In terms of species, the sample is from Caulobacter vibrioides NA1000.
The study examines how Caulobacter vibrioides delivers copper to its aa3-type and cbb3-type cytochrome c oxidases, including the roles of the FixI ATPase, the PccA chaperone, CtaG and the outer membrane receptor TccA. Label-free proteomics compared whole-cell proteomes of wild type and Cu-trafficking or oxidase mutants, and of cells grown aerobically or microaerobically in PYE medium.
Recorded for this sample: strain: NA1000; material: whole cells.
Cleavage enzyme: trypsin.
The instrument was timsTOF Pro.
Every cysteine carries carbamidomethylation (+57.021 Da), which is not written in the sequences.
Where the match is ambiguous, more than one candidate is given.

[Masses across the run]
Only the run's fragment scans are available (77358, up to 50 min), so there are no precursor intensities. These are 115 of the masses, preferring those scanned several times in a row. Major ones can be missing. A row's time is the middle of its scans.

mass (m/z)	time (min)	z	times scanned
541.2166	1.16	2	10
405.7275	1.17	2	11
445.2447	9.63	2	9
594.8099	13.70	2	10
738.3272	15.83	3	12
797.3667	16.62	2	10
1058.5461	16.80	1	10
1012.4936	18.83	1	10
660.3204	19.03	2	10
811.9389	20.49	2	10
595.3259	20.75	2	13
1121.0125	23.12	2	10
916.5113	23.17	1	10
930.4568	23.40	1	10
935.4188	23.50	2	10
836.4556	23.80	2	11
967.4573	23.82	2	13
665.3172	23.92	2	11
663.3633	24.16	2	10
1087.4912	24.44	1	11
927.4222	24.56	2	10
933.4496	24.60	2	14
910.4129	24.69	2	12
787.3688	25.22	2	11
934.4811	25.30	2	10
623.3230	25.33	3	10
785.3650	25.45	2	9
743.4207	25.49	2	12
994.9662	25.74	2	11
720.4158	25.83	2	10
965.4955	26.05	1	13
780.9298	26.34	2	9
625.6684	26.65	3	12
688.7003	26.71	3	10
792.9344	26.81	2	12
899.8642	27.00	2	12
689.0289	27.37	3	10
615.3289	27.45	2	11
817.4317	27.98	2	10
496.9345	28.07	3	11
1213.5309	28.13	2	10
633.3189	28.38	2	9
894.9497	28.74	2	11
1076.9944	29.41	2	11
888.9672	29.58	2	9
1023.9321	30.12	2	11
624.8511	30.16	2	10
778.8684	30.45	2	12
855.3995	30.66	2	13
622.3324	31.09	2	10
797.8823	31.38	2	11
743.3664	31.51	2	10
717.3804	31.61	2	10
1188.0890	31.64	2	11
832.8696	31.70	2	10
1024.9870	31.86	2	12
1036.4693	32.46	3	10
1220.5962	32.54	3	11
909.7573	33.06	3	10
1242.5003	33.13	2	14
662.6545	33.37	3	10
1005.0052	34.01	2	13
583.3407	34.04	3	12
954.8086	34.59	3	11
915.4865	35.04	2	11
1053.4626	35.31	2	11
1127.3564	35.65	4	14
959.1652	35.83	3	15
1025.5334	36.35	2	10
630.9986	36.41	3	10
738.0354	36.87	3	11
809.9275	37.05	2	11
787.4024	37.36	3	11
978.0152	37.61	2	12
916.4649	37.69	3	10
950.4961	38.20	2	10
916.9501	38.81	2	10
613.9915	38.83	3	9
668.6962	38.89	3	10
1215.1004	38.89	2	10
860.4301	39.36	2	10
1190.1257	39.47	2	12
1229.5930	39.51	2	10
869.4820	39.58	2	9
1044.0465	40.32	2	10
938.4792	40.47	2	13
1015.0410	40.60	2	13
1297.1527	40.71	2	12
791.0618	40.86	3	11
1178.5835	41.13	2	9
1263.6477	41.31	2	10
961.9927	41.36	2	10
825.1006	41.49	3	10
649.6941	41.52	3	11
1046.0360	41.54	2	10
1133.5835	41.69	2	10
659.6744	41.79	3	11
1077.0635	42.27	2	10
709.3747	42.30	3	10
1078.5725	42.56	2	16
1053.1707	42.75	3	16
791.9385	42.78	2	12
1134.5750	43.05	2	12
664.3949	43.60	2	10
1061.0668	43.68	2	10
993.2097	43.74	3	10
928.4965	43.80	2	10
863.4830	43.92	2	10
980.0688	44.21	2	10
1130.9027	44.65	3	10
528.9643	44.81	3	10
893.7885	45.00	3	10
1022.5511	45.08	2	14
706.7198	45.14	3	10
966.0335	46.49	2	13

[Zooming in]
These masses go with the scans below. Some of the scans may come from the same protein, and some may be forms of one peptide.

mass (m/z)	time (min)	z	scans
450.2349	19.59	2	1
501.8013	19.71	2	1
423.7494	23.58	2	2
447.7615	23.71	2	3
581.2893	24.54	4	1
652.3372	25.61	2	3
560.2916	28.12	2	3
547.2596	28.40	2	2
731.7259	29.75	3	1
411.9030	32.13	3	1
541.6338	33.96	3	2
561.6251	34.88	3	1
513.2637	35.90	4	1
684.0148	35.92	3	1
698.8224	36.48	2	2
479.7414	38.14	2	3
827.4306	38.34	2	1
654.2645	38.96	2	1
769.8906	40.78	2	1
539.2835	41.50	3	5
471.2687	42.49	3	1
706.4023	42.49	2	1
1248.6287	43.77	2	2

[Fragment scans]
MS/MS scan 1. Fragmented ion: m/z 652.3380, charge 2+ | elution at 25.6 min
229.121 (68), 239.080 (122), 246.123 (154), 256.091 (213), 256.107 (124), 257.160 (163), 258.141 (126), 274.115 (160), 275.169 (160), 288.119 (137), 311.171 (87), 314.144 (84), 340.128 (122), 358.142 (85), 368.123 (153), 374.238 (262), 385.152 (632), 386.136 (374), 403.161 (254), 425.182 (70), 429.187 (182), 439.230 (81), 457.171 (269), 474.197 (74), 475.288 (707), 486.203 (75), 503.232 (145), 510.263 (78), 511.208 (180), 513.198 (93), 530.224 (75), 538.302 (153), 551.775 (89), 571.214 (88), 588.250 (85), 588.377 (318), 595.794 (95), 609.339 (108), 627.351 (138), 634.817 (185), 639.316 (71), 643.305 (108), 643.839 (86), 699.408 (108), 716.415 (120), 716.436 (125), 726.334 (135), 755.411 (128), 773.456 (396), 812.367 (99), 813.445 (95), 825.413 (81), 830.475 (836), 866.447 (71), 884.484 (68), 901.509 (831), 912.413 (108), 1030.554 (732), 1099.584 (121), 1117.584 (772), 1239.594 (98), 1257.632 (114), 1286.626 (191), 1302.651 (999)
Fragment matches: 275.169 [y2], 374.238 [y3], 475.288 [y4], 588.377 [y5], 716.436 [y6], 773.456 [y7], 830.475 [y8], 901.509 [y9], 1030.554 [y10], 1117.584 [y11], 274.115 [b2], 403.161 [b3], 474.197 [b4], 588.250 [b6], 257.160 [y2-18], 258.141 [y2-17], 699.408 [y6-17], 813.445 [y8-17], 884.484 [y9-17], 1099.584 [y11-18], 256.107 [b2-18], 385.152 [b3-18], 812.367 [b8-17], 912.413 [b9-18], 246.123 [a2], 288.119 [int SEA], 314.144 [int AGGQ]
Candidate: WSEAGGQITVQK
Confidence in the match: 0.99
Source protein: DUF2125 domain-containing protein (CCNA_02304, A0A0H3CBR5)

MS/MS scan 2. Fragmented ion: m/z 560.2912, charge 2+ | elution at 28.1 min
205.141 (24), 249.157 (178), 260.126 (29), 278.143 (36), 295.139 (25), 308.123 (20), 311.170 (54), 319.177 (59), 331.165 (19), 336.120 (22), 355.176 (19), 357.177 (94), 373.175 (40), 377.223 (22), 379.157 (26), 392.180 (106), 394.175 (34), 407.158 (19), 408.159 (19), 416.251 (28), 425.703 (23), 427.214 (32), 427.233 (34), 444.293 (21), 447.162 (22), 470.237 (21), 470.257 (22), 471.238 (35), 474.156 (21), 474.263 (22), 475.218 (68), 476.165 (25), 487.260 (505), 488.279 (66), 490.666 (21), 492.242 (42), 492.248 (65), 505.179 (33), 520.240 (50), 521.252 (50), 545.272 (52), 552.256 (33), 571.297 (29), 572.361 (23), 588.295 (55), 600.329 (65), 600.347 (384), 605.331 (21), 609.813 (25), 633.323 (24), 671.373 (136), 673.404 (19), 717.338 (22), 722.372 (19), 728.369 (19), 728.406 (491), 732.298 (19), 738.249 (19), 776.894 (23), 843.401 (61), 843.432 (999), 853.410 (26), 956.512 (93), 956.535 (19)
Fragment matches: 319.177 [y3], 487.260 [y5], 600.347 [y6], 671.373 [y7], 728.406 [y8], 843.432 [y9], 956.512 [y10], 392.180 [b3], 520.240 [b5], 633.323 [b6], 470.237 [y5-17], 249.157 [a2], 492.242 [a5], 605.331 [a6], 357.177 [int LDGA]
Candidate: YLDGALPAGSR
Confidence in the match: 0.99
Source protein: Tas protein (CCNA_03777, A0A0H3CEA3)

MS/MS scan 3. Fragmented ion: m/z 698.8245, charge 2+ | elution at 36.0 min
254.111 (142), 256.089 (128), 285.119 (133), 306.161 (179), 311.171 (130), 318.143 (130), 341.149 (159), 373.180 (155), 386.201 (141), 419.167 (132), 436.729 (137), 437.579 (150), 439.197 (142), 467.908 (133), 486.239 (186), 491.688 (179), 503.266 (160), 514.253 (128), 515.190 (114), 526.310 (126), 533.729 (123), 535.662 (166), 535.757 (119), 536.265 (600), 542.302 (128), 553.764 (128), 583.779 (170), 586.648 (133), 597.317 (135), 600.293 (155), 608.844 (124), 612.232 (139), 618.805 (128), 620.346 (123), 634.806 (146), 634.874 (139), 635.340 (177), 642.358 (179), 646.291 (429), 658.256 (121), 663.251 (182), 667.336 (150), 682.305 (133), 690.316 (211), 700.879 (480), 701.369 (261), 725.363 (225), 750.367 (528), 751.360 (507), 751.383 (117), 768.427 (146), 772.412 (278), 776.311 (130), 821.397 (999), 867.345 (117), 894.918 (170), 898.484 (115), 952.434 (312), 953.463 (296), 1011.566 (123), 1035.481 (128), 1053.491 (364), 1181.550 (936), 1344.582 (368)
Fragment matches: 306.161 [y2], 536.265 [y4], 635.340 [y5], 750.367 [y6], 821.397 [y7], 952.434 [y8], 1053.491 [y9], 1181.550 [y11], 1035.481 [y9-18], 553.764 [y10-18^2], 256.089 [b3-17], 690.316 [parent-17^2]
Candidate: SQGATMADVVMMR
Confidence in the match: 0.99
Source protein: Endoribonuclease L-PSP (CCNA_01143, A0A0H3C8R2)

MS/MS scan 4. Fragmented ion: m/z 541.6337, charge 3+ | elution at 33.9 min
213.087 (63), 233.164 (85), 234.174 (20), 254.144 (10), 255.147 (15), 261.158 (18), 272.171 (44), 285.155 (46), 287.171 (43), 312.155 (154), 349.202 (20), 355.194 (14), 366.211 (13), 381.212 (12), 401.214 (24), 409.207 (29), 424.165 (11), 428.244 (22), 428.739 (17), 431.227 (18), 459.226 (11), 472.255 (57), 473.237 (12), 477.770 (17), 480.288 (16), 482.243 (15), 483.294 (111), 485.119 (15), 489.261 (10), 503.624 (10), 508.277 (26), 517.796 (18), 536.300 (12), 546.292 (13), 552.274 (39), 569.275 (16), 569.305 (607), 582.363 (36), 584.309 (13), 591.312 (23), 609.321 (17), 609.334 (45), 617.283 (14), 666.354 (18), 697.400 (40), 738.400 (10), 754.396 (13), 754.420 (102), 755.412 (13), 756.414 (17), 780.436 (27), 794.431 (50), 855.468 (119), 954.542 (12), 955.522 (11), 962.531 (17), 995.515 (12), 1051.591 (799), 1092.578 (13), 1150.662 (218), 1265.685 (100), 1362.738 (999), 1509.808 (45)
Fragment matches: no assignments
Candidate: unidentified

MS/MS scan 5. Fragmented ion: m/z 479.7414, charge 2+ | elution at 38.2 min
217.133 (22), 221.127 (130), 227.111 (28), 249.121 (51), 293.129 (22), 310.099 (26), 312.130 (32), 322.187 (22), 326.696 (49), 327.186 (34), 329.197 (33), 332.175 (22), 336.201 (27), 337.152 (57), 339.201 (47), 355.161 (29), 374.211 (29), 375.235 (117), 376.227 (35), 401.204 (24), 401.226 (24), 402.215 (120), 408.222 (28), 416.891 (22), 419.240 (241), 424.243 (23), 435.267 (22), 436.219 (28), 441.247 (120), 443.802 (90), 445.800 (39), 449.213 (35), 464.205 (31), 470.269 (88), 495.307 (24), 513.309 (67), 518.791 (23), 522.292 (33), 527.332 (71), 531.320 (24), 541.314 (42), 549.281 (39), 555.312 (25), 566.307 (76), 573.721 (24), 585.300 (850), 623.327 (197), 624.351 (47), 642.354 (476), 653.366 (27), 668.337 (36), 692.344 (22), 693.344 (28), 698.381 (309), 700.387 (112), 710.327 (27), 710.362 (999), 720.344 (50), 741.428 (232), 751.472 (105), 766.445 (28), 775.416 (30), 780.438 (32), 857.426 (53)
Fragment matches: 322.187 [y2], 419.240 [y3], 566.307 [y4], 623.327 [y5], 710.362 [y6], 857.426 [y7], 249.121 [b2], 401.226 [y3-18], 402.215 [y3-17], 549.281 [y4-17], 692.344 [y6-18], 693.344 [y6-17], 221.127 [a2]
Candidate: TFSGFPFR
Confidence in the match: 0.99
Source protein: DUF2125 domain-containing protein (CCNA_02304, A0A0H3CBR5)

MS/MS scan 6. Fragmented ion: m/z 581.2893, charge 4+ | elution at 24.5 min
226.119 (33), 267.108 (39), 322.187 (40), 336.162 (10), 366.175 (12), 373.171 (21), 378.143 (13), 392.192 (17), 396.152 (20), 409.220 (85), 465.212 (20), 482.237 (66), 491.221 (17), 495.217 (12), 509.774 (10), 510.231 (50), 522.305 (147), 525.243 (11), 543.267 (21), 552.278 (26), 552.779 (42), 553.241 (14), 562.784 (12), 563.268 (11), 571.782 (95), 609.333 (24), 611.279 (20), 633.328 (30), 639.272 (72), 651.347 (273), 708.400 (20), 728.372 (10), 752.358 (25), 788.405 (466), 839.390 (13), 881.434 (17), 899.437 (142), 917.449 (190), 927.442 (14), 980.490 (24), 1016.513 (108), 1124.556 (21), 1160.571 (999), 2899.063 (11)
Fragment matches: no assignments
Candidate: unknown

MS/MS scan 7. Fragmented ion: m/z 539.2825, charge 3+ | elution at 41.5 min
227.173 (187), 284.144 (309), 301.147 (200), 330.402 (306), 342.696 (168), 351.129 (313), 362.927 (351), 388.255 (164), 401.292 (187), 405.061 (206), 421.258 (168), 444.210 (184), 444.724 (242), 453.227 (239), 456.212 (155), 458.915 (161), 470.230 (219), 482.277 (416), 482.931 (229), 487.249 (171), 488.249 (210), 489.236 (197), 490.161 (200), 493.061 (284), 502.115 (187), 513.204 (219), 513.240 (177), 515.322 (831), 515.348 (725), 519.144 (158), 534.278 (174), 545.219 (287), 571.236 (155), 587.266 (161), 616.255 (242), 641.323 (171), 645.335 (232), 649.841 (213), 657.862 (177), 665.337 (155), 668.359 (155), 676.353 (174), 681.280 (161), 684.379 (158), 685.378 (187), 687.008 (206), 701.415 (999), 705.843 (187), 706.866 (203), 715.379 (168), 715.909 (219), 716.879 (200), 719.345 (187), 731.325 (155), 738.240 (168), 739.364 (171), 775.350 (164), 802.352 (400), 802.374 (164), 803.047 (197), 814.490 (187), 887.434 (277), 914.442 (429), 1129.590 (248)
Fragment matches: no assignments
Candidate: no peptide assigned

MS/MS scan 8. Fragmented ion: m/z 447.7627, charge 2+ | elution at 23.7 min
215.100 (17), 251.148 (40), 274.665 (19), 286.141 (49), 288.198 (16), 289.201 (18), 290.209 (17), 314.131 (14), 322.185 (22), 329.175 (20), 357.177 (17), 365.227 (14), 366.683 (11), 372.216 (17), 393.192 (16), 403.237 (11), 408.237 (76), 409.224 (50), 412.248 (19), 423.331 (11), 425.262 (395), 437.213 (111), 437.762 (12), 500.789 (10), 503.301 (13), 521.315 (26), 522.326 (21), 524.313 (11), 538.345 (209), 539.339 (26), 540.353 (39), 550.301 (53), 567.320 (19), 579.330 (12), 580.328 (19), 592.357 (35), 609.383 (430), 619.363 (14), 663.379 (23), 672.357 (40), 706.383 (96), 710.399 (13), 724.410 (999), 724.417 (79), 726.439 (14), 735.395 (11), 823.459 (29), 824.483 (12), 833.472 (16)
Fragment matches: 425.262 [y3], 538.345 [y4], 609.383 [y5], 724.410 [y6], 412.248 [y7^2], 286.141 [b3], 357.177 [b4], 408.237 [y3-17], 521.315 [y4-17], 592.357 [y5-17], 403.237 [y7-18^2], 215.100 [int VD], 322.185 [int AIH], 437.213 [int DAIH]
Candidate: AVDAIHLR
Confidence in the match: 0.99
Source protein: Tas protein (CCNA_03777, A0A0H3CEA3)

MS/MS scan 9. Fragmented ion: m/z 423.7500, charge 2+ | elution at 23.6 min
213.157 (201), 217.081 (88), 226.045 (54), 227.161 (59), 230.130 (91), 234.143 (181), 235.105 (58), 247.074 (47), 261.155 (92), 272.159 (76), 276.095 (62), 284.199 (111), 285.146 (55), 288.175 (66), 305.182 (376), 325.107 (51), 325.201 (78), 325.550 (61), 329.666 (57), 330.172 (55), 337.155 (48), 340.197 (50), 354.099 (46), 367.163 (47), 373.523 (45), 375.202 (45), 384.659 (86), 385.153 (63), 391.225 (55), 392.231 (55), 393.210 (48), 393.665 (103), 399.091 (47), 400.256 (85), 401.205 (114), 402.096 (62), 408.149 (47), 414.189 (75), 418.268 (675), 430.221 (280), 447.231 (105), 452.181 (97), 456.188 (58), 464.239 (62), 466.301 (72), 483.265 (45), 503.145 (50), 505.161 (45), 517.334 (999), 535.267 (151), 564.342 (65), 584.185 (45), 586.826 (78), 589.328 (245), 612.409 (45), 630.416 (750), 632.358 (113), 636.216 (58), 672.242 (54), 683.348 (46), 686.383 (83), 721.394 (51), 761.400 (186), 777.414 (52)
Fragment matches: 234.143 [y2], 305.182 [y3], 418.268 [y4], 517.334 [y5], 630.416 [y6], 217.081 [b2], 330.172 [b3], 400.256 [y4-18], 612.409 [y6-18], 272.159 [int LAS], 284.199 [int VLA]
Candidate: SEIVLASK
Confidence in the match: 0.99
Source protein: Tas protein (CCNA_03777, A0A0H3CEA3)

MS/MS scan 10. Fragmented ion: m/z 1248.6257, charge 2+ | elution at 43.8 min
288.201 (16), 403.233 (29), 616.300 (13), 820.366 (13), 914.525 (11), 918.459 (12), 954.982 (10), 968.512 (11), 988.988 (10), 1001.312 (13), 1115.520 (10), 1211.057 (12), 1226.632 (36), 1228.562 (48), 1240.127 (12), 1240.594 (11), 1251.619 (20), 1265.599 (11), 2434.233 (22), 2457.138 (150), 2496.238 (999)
Fragment matches: 288.201 [y2], 403.233 [y3], 1226.632 [y11], 1240.127 [parent-17^2], 2496.238 [parent]
Candidate: TPEQALSAAAQAMGQEPVIEADLR
Confidence in the match: 0.60
Source protein: DUF2125 domain-containing protein (CCNA_02304, A0A0H3CBR5), if the peptide is right

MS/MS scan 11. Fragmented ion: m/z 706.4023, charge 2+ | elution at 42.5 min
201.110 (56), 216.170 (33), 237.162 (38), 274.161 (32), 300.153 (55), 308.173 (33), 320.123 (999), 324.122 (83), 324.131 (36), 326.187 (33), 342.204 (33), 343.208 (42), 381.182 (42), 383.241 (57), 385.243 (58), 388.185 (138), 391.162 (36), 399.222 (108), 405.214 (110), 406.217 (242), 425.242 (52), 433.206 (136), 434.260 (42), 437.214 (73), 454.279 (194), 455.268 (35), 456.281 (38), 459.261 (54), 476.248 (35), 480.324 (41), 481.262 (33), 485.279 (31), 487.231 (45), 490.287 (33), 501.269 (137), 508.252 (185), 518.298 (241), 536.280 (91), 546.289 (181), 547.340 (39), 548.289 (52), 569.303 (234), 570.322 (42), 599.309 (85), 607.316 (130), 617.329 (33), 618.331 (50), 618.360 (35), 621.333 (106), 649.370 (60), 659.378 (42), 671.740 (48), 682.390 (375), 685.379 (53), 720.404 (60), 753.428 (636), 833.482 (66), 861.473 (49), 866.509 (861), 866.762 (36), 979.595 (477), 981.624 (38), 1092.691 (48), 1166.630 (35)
Fragment matches: 383.241 [y3], 454.279 [y4], 569.303 [y5], 682.390 [y6], 753.428 [y7], 866.509 [y8], 979.595 [y9], 1092.691 [y10], 320.123 [b3], 433.206 [b4], 546.289 [b5], 659.378 [b6], 1166.630 [b11], 425.242 [y8-17^2], 405.214 [a4], 518.298 [a5], 308.173 [int AHV], 324.131 [int DAH], 342.204 [int DIL], 399.222 [int GDIL], 437.214 [int LDAH]
Candidate: FGDILLALDAHVK
Confidence in the match: 0.99
Source protein: Tas protein (CCNA_03777, A0A0H3CEA3)

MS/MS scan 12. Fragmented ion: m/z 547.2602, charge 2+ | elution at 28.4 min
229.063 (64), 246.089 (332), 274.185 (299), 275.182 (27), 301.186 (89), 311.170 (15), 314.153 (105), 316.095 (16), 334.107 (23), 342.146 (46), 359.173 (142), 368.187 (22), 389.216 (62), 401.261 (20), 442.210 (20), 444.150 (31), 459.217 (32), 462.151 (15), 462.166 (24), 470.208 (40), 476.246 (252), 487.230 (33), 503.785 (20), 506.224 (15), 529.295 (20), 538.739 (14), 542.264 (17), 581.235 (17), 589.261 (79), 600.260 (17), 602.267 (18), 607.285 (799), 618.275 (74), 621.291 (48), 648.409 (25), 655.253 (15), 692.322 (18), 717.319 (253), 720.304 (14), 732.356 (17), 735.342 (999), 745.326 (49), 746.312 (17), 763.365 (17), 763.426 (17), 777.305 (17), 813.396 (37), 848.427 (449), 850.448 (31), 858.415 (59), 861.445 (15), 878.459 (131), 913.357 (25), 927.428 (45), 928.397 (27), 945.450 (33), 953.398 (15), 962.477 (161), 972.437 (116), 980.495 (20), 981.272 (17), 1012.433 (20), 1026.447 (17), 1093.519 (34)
Fragment matches: 274.185 [y2], 389.216 [y3], 476.246 [y4], 607.285 [y5], 735.342 [y6], 848.427 [y7], 962.477 [y8], 246.089 [b2], 359.173 [b3], 487.230 [b4], 618.275 [b5], 459.217 [y4-17], 945.450 [y8-17], 229.063 [b2-17], 342.146 [b3-17], 470.208 [b4-17], 600.260 [b5-18], 538.739 [parent-17^2], 316.095 [int MSD-18], 334.107 [int MSD], 462.166 [int QMSD]
Candidate: MNIQMSDVR
Confidence in the match: 0.99
Source protein: DUF2125 domain-containing protein (CCNA_02304, A0A0H3CBR5)

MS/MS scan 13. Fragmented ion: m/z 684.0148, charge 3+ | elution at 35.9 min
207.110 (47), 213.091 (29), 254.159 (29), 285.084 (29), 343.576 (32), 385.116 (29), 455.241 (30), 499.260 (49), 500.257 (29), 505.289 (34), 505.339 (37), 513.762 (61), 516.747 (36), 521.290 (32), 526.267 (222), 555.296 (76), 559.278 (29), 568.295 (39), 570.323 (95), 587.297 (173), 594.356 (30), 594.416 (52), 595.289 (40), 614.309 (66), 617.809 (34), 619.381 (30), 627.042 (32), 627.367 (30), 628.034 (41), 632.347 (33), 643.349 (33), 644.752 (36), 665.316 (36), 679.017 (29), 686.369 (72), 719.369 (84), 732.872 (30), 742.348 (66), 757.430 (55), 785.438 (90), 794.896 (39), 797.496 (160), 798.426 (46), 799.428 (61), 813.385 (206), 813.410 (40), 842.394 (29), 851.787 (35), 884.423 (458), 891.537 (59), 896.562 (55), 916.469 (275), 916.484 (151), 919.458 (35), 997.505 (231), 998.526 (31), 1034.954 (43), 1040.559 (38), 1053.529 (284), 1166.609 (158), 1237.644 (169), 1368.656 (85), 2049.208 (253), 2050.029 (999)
Fragment matches: 526.267 [y4], 742.348 [y6], 813.385 [y7], 884.423 [y8], 997.505 [y9], 499.260 [y9^2], 587.297 [b5], 686.369 [b6], 785.438 [b7], 916.469 [b8], 1053.529 [b9], 1166.609 [b10], 1237.644 [b11], 719.369 [b13^2], 595.289 [y5-18], 559.278 [y10-17^2], 455.241 [b4-17], 2050.029 [parent], 254.159 [int RP]
Candidate: AFRPDVVMHLAAESHVDR
Confidence in the match: 0.99
Source protein: dTDP-glucose 4,6-dehydratase (rfbB, A0A0H3CDX1)

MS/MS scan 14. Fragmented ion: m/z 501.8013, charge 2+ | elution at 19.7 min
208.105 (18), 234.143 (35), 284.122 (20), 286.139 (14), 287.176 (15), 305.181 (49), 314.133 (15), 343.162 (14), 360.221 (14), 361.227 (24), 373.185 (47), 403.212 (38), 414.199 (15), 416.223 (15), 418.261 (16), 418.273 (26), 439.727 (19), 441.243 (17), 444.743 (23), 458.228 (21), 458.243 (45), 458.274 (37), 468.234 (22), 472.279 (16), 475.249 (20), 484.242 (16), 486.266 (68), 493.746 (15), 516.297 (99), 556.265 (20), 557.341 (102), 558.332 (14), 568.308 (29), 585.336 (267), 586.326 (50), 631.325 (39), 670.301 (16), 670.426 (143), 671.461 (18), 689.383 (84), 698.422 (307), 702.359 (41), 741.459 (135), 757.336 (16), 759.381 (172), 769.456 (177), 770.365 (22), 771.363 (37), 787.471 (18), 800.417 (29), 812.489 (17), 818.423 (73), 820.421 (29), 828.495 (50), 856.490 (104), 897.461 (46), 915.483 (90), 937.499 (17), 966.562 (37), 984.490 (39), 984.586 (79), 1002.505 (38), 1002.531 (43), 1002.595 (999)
Compared with scan 9, the neutral mass is about 156.10 Da heavier. Recurring here: that scan's y2, y3 and y4. Moved by the same mass: scan 9's b2 to 373.185 (b3 here), b3 to 486.266 (b4 here).
Fragment matches: 234.143 [y2], 305.181 [y3], 418.261 [y4], 373.185 [b3], 486.266 [b4], 585.336 [b5], 698.422 [b6], 769.456 [b7], 856.490 [b8], 287.176 [y3-18], 741.459 [y7-18], 828.495 [y8-18], 568.308 [b5-17], 458.274 [a4], 557.341 [a5], 670.426 [a6], 1002.595 [parent]
Candidate: RSEIVLASK
Confidence in the match: 0.99
Source protein: Tas protein (CCNA_03777, A0A0H3CEA3)
Further peaks fit a co-eluting peptide: SPETLDNVK (2+, m/z 501.76): 314.133 [b3], 360.221 [y3], 475.249 [y4], 689.383 [y6], 757.336 [b7], 818.423 [y7], 915.483 [y8]

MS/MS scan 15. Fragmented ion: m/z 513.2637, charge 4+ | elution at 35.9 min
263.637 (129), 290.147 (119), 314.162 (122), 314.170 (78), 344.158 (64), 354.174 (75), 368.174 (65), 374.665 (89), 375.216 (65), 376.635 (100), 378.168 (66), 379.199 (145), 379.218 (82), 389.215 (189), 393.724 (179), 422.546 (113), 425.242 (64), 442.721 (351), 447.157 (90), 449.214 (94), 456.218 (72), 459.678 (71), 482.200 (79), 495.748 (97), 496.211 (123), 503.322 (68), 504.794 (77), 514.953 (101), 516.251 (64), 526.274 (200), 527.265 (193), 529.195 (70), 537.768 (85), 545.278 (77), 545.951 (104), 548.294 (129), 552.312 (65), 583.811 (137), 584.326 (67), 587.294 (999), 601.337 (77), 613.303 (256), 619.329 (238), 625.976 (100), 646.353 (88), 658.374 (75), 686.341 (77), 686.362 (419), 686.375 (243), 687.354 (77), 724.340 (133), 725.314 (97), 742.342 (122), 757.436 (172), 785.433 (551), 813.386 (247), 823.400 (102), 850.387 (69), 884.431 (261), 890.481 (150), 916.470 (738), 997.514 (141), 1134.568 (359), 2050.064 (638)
Same neutral mass as scan 13, at another charge and at about the same time. The peaks in common include scan 13's b6, b7, b8, y4, y6, y7, y8 and y9.
Fragment matches: 290.147 [y2], 389.215 [y3], 526.274 [y4], 263.637 [y4^2], 613.303 [y5], 742.342 [y6], 813.386 [y7], 884.431 [y8], 442.721 [y8^2], 997.514 [y9], 1134.568 [y10], 422.546 [y11^3], 375.216 [b3], 587.294 [b5], 686.362 [b6], 785.433 [b7], 916.470 [b8], 527.265 [b9^2], 583.811 [b10^2], 619.329 [b11^2], 625.976 [b17^3], 724.340 [y6-18], 725.314 [y6-17], 757.436 [a7], 314.170 [int DVV], 368.174 [int VMH]
Candidate: AFRPDVVMHLAAESHVDR
Confidence in the match: 0.99
Source protein: dTDP-glucose 4,6-dehydratase (rfbB, A0A0H3CDX1)

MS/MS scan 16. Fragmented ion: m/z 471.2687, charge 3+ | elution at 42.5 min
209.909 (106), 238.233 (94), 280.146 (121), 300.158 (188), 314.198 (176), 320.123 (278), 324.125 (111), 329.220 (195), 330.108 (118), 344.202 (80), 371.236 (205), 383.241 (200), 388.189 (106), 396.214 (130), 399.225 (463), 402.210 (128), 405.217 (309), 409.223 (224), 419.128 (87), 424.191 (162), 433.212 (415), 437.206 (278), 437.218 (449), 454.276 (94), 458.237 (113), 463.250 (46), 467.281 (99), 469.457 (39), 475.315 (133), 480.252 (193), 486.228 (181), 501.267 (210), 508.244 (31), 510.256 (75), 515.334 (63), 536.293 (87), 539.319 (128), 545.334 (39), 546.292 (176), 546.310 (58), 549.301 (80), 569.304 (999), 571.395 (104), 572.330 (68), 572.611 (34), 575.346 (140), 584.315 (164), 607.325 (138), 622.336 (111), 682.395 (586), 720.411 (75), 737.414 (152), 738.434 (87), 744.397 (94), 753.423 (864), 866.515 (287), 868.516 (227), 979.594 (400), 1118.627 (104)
Same neutral mass as scan 11, at another charge and at about the same time. The peaks in common include scan 11's b5, y3, y4, y5, y6, y7, y8 and y9.
Fragment matches: 383.241 [y3], 454.276 [y4], 569.304 [y5], 682.395 [y6], 753.423 [y7], 866.515 [y8], 979.594 [y9], 320.123 [b3], 433.212 [b4], 546.292 [b5], 300.158 [int ALD], 399.225 [int GDIL]
Candidate: FGDILLALDAHVK
Confidence in the match: 0.99
Source protein: Tas protein (CCNA_03777, A0A0H3CEA3)

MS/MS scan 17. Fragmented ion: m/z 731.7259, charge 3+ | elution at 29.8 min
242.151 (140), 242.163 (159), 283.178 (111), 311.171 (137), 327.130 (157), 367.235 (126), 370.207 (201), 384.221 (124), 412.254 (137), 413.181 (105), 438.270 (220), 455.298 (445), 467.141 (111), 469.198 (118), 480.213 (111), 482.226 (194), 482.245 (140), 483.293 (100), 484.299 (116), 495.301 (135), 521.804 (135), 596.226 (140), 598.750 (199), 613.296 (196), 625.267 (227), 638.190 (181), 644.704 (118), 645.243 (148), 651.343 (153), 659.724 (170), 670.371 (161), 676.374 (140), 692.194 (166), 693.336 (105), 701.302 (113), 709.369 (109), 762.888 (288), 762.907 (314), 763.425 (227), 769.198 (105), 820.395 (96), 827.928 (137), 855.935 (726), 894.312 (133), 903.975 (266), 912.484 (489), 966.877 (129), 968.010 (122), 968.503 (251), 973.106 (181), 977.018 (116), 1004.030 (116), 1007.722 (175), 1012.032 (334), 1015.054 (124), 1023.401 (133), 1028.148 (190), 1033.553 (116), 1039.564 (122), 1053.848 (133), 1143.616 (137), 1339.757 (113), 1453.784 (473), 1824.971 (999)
Fragment matches: 1339.757 [y12], 670.371 [y12^2], 1453.784 [y13], 762.907 [y14^2], 855.935 [y16^2], 912.484 [y17^2], 1012.032 [y19^2], 242.151 [b3], 370.207 [b4], 483.293 [b5], 903.975 [y17-17^2], 968.010 [y18-17^2], 651.343 [b7-18], 455.298 [a5], 412.254 [int VAQL], 413.181 [int NPSN], 495.301 [int LQRP], 968.503 [y18-17^2 iso1]
Candidate: AVAQLGEANPSNADTLQRPIK
Confidence in the match: 0.90
Source protein: Sensory/regulatory protein RpfC (CCNA_03326, A0A0H3CC19)

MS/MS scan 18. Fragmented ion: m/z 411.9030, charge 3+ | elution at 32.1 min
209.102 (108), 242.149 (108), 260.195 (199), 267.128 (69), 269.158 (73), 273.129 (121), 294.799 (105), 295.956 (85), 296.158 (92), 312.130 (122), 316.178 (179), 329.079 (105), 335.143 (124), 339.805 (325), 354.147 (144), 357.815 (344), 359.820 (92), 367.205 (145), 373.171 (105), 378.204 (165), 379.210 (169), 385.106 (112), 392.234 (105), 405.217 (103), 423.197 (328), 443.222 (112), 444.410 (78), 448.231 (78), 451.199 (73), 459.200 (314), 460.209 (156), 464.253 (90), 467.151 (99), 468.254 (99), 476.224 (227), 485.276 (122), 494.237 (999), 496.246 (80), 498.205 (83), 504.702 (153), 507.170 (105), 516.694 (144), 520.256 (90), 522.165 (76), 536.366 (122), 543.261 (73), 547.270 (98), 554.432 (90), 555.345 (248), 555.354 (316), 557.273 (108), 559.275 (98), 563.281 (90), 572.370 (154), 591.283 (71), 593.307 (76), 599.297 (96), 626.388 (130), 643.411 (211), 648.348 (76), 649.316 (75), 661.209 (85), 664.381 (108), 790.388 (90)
Fragment matches: 260.195 [y2], 572.370 [y5], 643.411 [y6], 209.102 [b2], 379.210 [b4], 494.237 [b5], 591.283 [b6], 790.388 [b8], 555.354 [y5-17], 626.388 [y6-17], 476.224 [b5-18], 443.222 [b9-18^2], 423.197 [int HGLD]
Candidate: AHGLDPAQLALK
Confidence in the match: 0.99
Source protein: Tas protein (CCNA_03777, A0A0H3CEA3)

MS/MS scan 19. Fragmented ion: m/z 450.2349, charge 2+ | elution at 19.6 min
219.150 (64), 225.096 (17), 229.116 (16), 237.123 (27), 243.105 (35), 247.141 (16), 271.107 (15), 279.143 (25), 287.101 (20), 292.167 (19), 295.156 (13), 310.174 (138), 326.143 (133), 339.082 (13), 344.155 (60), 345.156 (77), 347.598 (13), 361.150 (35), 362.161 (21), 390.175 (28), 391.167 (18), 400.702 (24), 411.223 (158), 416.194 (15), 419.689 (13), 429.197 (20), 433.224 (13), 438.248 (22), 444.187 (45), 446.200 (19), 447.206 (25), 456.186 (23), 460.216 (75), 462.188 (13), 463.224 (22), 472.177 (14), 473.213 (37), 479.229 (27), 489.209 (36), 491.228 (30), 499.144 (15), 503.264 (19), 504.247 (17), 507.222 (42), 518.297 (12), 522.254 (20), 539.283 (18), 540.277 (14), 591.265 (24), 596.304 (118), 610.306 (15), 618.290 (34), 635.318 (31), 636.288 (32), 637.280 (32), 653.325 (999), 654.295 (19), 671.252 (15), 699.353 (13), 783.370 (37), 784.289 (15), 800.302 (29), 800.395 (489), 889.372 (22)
Fragment matches: 310.174 [y2], 411.223 [y3], 539.283 [y4], 596.304 [y5], 653.325 [y6], 800.395 [y7], 400.702 [y7^2], 247.141 [b2], 292.167 [y2-18], 522.254 [y4-17], 635.318 [y6-18], 783.370 [y7-17], 219.150 [a2], 344.155 [int GGQT], 390.175 [int FGGQ]
Candidate: VFGGQTYK
Confidence in the match: 0.99
Source protein: Tas protein (CCNA_03777, A0A0H3CEA3)

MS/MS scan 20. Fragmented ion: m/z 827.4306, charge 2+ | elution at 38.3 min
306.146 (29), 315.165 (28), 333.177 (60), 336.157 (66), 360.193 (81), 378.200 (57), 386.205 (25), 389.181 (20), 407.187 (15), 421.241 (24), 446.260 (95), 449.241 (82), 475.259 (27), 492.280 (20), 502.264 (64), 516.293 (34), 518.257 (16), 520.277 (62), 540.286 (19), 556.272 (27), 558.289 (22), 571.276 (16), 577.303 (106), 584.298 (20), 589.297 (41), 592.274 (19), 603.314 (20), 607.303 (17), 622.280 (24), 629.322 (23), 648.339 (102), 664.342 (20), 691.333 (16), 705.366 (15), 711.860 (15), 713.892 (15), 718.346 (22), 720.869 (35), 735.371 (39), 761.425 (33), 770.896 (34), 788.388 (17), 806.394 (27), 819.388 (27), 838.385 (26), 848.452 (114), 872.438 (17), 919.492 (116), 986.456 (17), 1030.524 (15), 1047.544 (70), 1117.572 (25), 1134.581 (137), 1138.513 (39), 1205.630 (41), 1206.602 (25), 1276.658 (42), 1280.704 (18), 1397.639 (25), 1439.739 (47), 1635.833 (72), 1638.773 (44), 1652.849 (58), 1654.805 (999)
Fragment matches: 333.177 [y3], 446.260 [y4], 577.303 [y5], 648.339 [y6], 761.425 [y7], 848.452 [y8], 919.492 [y9], 1047.544 [y10], 1134.581 [y11], 1205.630 [y12], 603.314 [y12^2], 1276.658 [y13], 1439.739 [y14], 770.896 [y15^2], 378.200 [b3], 449.241 [b4], 520.277 [b5], 607.303 [b6], 735.371 [b7], 806.394 [b8], 315.165 [y3-18], 1030.524 [y10-17], 1117.572 [y11-17], 711.860 [y14-17^2], 360.193 [b3-18], 502.264 [b5-18], 589.297 [b6-18], 718.346 [b7-17], 788.388 [b8-18], 492.280 [a5], 306.146 [int YAA], 336.157 [int TYA]
Candidate: LTYAASQASLAMLEGK
Confidence in the match: 0.99
Source protein: dTDP-glucose 4,6-dehydratase (rfbB, A0A0H3CDX1)

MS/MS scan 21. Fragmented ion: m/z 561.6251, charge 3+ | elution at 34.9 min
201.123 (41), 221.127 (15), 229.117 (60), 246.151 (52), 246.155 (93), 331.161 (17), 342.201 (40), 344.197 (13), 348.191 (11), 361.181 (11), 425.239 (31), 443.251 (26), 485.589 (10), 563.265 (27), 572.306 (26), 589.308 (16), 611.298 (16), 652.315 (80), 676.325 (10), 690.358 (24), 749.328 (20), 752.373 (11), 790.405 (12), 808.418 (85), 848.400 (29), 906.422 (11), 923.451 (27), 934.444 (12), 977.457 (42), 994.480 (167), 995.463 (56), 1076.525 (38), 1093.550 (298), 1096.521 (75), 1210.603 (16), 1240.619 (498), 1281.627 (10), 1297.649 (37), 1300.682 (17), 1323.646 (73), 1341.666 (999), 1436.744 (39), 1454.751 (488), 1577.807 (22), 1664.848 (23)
Fragment matches: 246.155 [y2], 361.181 [y3], 652.315 [y6], 808.418 [y7], 923.451 [y8], 994.480 [y9], 1093.550 [y10], 1240.619 [y11], 1341.666 [y12], 1454.751 [y13], 485.589 [y13^3], 229.117 [b2], 342.201 [b3], 443.251 [b4], 790.405 [y7-18], 906.422 [y8-17], 977.457 [y9-17], 1076.525 [y10-17], 1323.646 [y12-18], 1436.744 [y13-18], 425.239 [b4-18], 572.306 [b5-18], 201.123 [a2], 348.191 [int TFV]
Candidate: DLITFVADRPGHDAR
Confidence in the match: 0.99
Source protein: dTDP-glucose 4,6-dehydratase (rfbB, A0A0H3CDX1)

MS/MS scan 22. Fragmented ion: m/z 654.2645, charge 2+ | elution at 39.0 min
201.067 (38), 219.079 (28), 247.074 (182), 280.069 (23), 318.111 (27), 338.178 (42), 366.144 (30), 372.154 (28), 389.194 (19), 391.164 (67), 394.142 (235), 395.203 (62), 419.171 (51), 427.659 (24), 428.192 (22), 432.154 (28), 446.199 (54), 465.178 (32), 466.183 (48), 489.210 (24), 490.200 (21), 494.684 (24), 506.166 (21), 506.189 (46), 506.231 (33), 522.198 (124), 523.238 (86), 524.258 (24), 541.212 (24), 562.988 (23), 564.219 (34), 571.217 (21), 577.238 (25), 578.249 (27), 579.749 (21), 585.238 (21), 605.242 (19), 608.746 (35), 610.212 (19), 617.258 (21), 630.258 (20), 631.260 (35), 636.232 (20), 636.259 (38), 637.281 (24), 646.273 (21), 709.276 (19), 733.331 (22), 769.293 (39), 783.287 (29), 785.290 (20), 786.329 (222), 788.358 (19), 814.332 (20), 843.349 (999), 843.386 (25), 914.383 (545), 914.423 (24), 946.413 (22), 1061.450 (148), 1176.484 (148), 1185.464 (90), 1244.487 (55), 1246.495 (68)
Fragment matches: 338.178 [y2], 395.203 [y3], 786.329 [y6], 843.349 [y7], 914.383 [y8], 1061.450 [y9], 1176.484 [y10], 247.074 [b2], 394.142 [b3], 465.178 [b4], 522.198 [b5], 506.231 [y4-18], 637.281 [y5-18], 769.293 [y6-17], 219.079 [a2], 366.144 [a3], 318.111 [int MEG]
Candidate: MDFAGMMEGYR
Confidence in the match: 0.99
Source protein: Endoribonuclease L-PSP (CCNA_01143, A0A0H3C8R2)

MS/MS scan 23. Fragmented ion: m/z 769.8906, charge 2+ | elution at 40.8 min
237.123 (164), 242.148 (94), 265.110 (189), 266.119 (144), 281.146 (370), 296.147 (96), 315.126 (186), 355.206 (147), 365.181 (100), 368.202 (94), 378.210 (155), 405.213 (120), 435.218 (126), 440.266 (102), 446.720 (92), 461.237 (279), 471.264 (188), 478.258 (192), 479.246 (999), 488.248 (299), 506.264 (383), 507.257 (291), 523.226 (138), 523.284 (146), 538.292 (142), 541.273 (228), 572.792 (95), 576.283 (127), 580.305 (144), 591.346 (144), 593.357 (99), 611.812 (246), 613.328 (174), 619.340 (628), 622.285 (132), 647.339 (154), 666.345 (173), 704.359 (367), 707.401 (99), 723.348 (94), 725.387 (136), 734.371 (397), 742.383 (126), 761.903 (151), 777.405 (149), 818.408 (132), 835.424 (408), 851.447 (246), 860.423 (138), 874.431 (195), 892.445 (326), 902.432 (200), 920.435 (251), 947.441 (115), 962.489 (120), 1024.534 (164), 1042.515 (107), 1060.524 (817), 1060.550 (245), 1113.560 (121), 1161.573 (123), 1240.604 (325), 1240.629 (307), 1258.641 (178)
Fragment matches: 281.146 [y2], 479.246 [y4], 647.339 [y6], 704.359 [y7], 920.435 [y9], 1161.573 [y12], 435.218 [b4], 506.264 [b5], 619.340 [b6], 734.371 [b7], 835.424 [b8], 892.445 [b9], 1060.524 [b11], 1258.641 [b13], 461.237 [y4-18], 902.432 [y9-18], 488.248 [b5-18], 874.431 [b9-18], 1042.515 [b11-18], 1240.629 [b13-18], 237.123 [a2], 591.346 [a6], 242.148 [int LGA], 405.213 [int YLGA]
Candidate: TYLGAIDTGPAPTVY
Confidence in the match: 0.99
Source protein: DUF2125 domain-containing protein (CCNA_02304, A0A0H3CBR5)

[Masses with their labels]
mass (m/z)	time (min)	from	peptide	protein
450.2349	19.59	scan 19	VFGGQTYK	Tas protein (A0A0H3CEA3)
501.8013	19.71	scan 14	RSEIVLASK	Tas protein (A0A0H3CEA3)
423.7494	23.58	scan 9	SEIVLASK	Tas protein (A0A0H3CEA3)
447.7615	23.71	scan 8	AVDAIHLR	Tas protein (A0A0H3CEA3)
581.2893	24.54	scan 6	unknown	-
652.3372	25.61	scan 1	WSEAGGQITVQK	DUF2125 domain-containing protein (A0A0H3CBR5)
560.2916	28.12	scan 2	YLDGALPAGSR	Tas protein (A0A0H3CEA3)
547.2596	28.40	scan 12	MNIQMSDVR	DUF2125 domain-containing protein (A0A0H3CBR5)
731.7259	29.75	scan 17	AVAQLGEANPSNADTLQRPIK	Sensory/regulatory protein RpfC (A0A0H3CC19)
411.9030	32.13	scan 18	AHGLDPAQLALK	Tas protein (A0A0H3CEA3)
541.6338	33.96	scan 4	unknown	-
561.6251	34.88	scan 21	DLITFVADRPGHDAR	rfbB
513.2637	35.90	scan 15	AFRPDVVMHLAAESHVDR	rfbB
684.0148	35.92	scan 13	AFRPDVVMHLAAESHVDR	rfbB
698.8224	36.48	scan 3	SQGATMADVVMMR	Endoribonuclease L-PSP (A0A0H3C8R2)
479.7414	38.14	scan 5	TFSGFPFR	DUF2125 domain-containing protein (A0A0H3CBR5)
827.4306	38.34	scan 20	LTYAASQASLAMLEGK	rfbB
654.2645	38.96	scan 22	MDFAGMMEGYR	Endoribonuclease L-PSP (A0A0H3C8R2)
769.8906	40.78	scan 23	TYLGAIDTGPAPTVY	DUF2125 domain-containing protein (A0A0H3CBR5)
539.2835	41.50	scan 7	unknown	-
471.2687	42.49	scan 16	FGDILLALDAHVK	Tas protein (A0A0H3CEA3)
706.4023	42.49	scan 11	FGDILLALDAHVK	Tas protein (A0A0H3CEA3)
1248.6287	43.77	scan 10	TPEQALSAAAQAMGQEPVIEADLR (uncertain)	DUF2125 domain-containing protein (A0A0H3CBR5), if the peptide is right

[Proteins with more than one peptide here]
- Scans 1, 5, 12 and 23: 4 peptides of DUF2125 domain-containing protein (CCNA_02304, A0A0H3CBR5). These scans cover residues 70-86, 242-253 and 327-341 of its 341 residues. Scan 10 may belong here too.
- Scans 2, 8, 9, 11, 14, 16, 18 and 19: 7 peptides of Tas protein (CCNA_03777, A0A0H3CEA3). These scans cover residues 79-87, 145-152, 161-173, 249-259, 287-298 and 337-344 of its 350 residues.
- Scans 3 and 22: 2 peptides of Endoribonuclease L-PSP (CCNA_01143, A0A0H3C8R2). These scans cover residues 86-98 and 111-121 of its 160 residues.
- Scans 13, 15, 20 and 21: 3 peptides of dTDP-glucose 4,6-dehydratase (rfbB, A0A0H3CDX1). These scans cover residues 39-54, 76-93 and 286-300 of its 356 residues.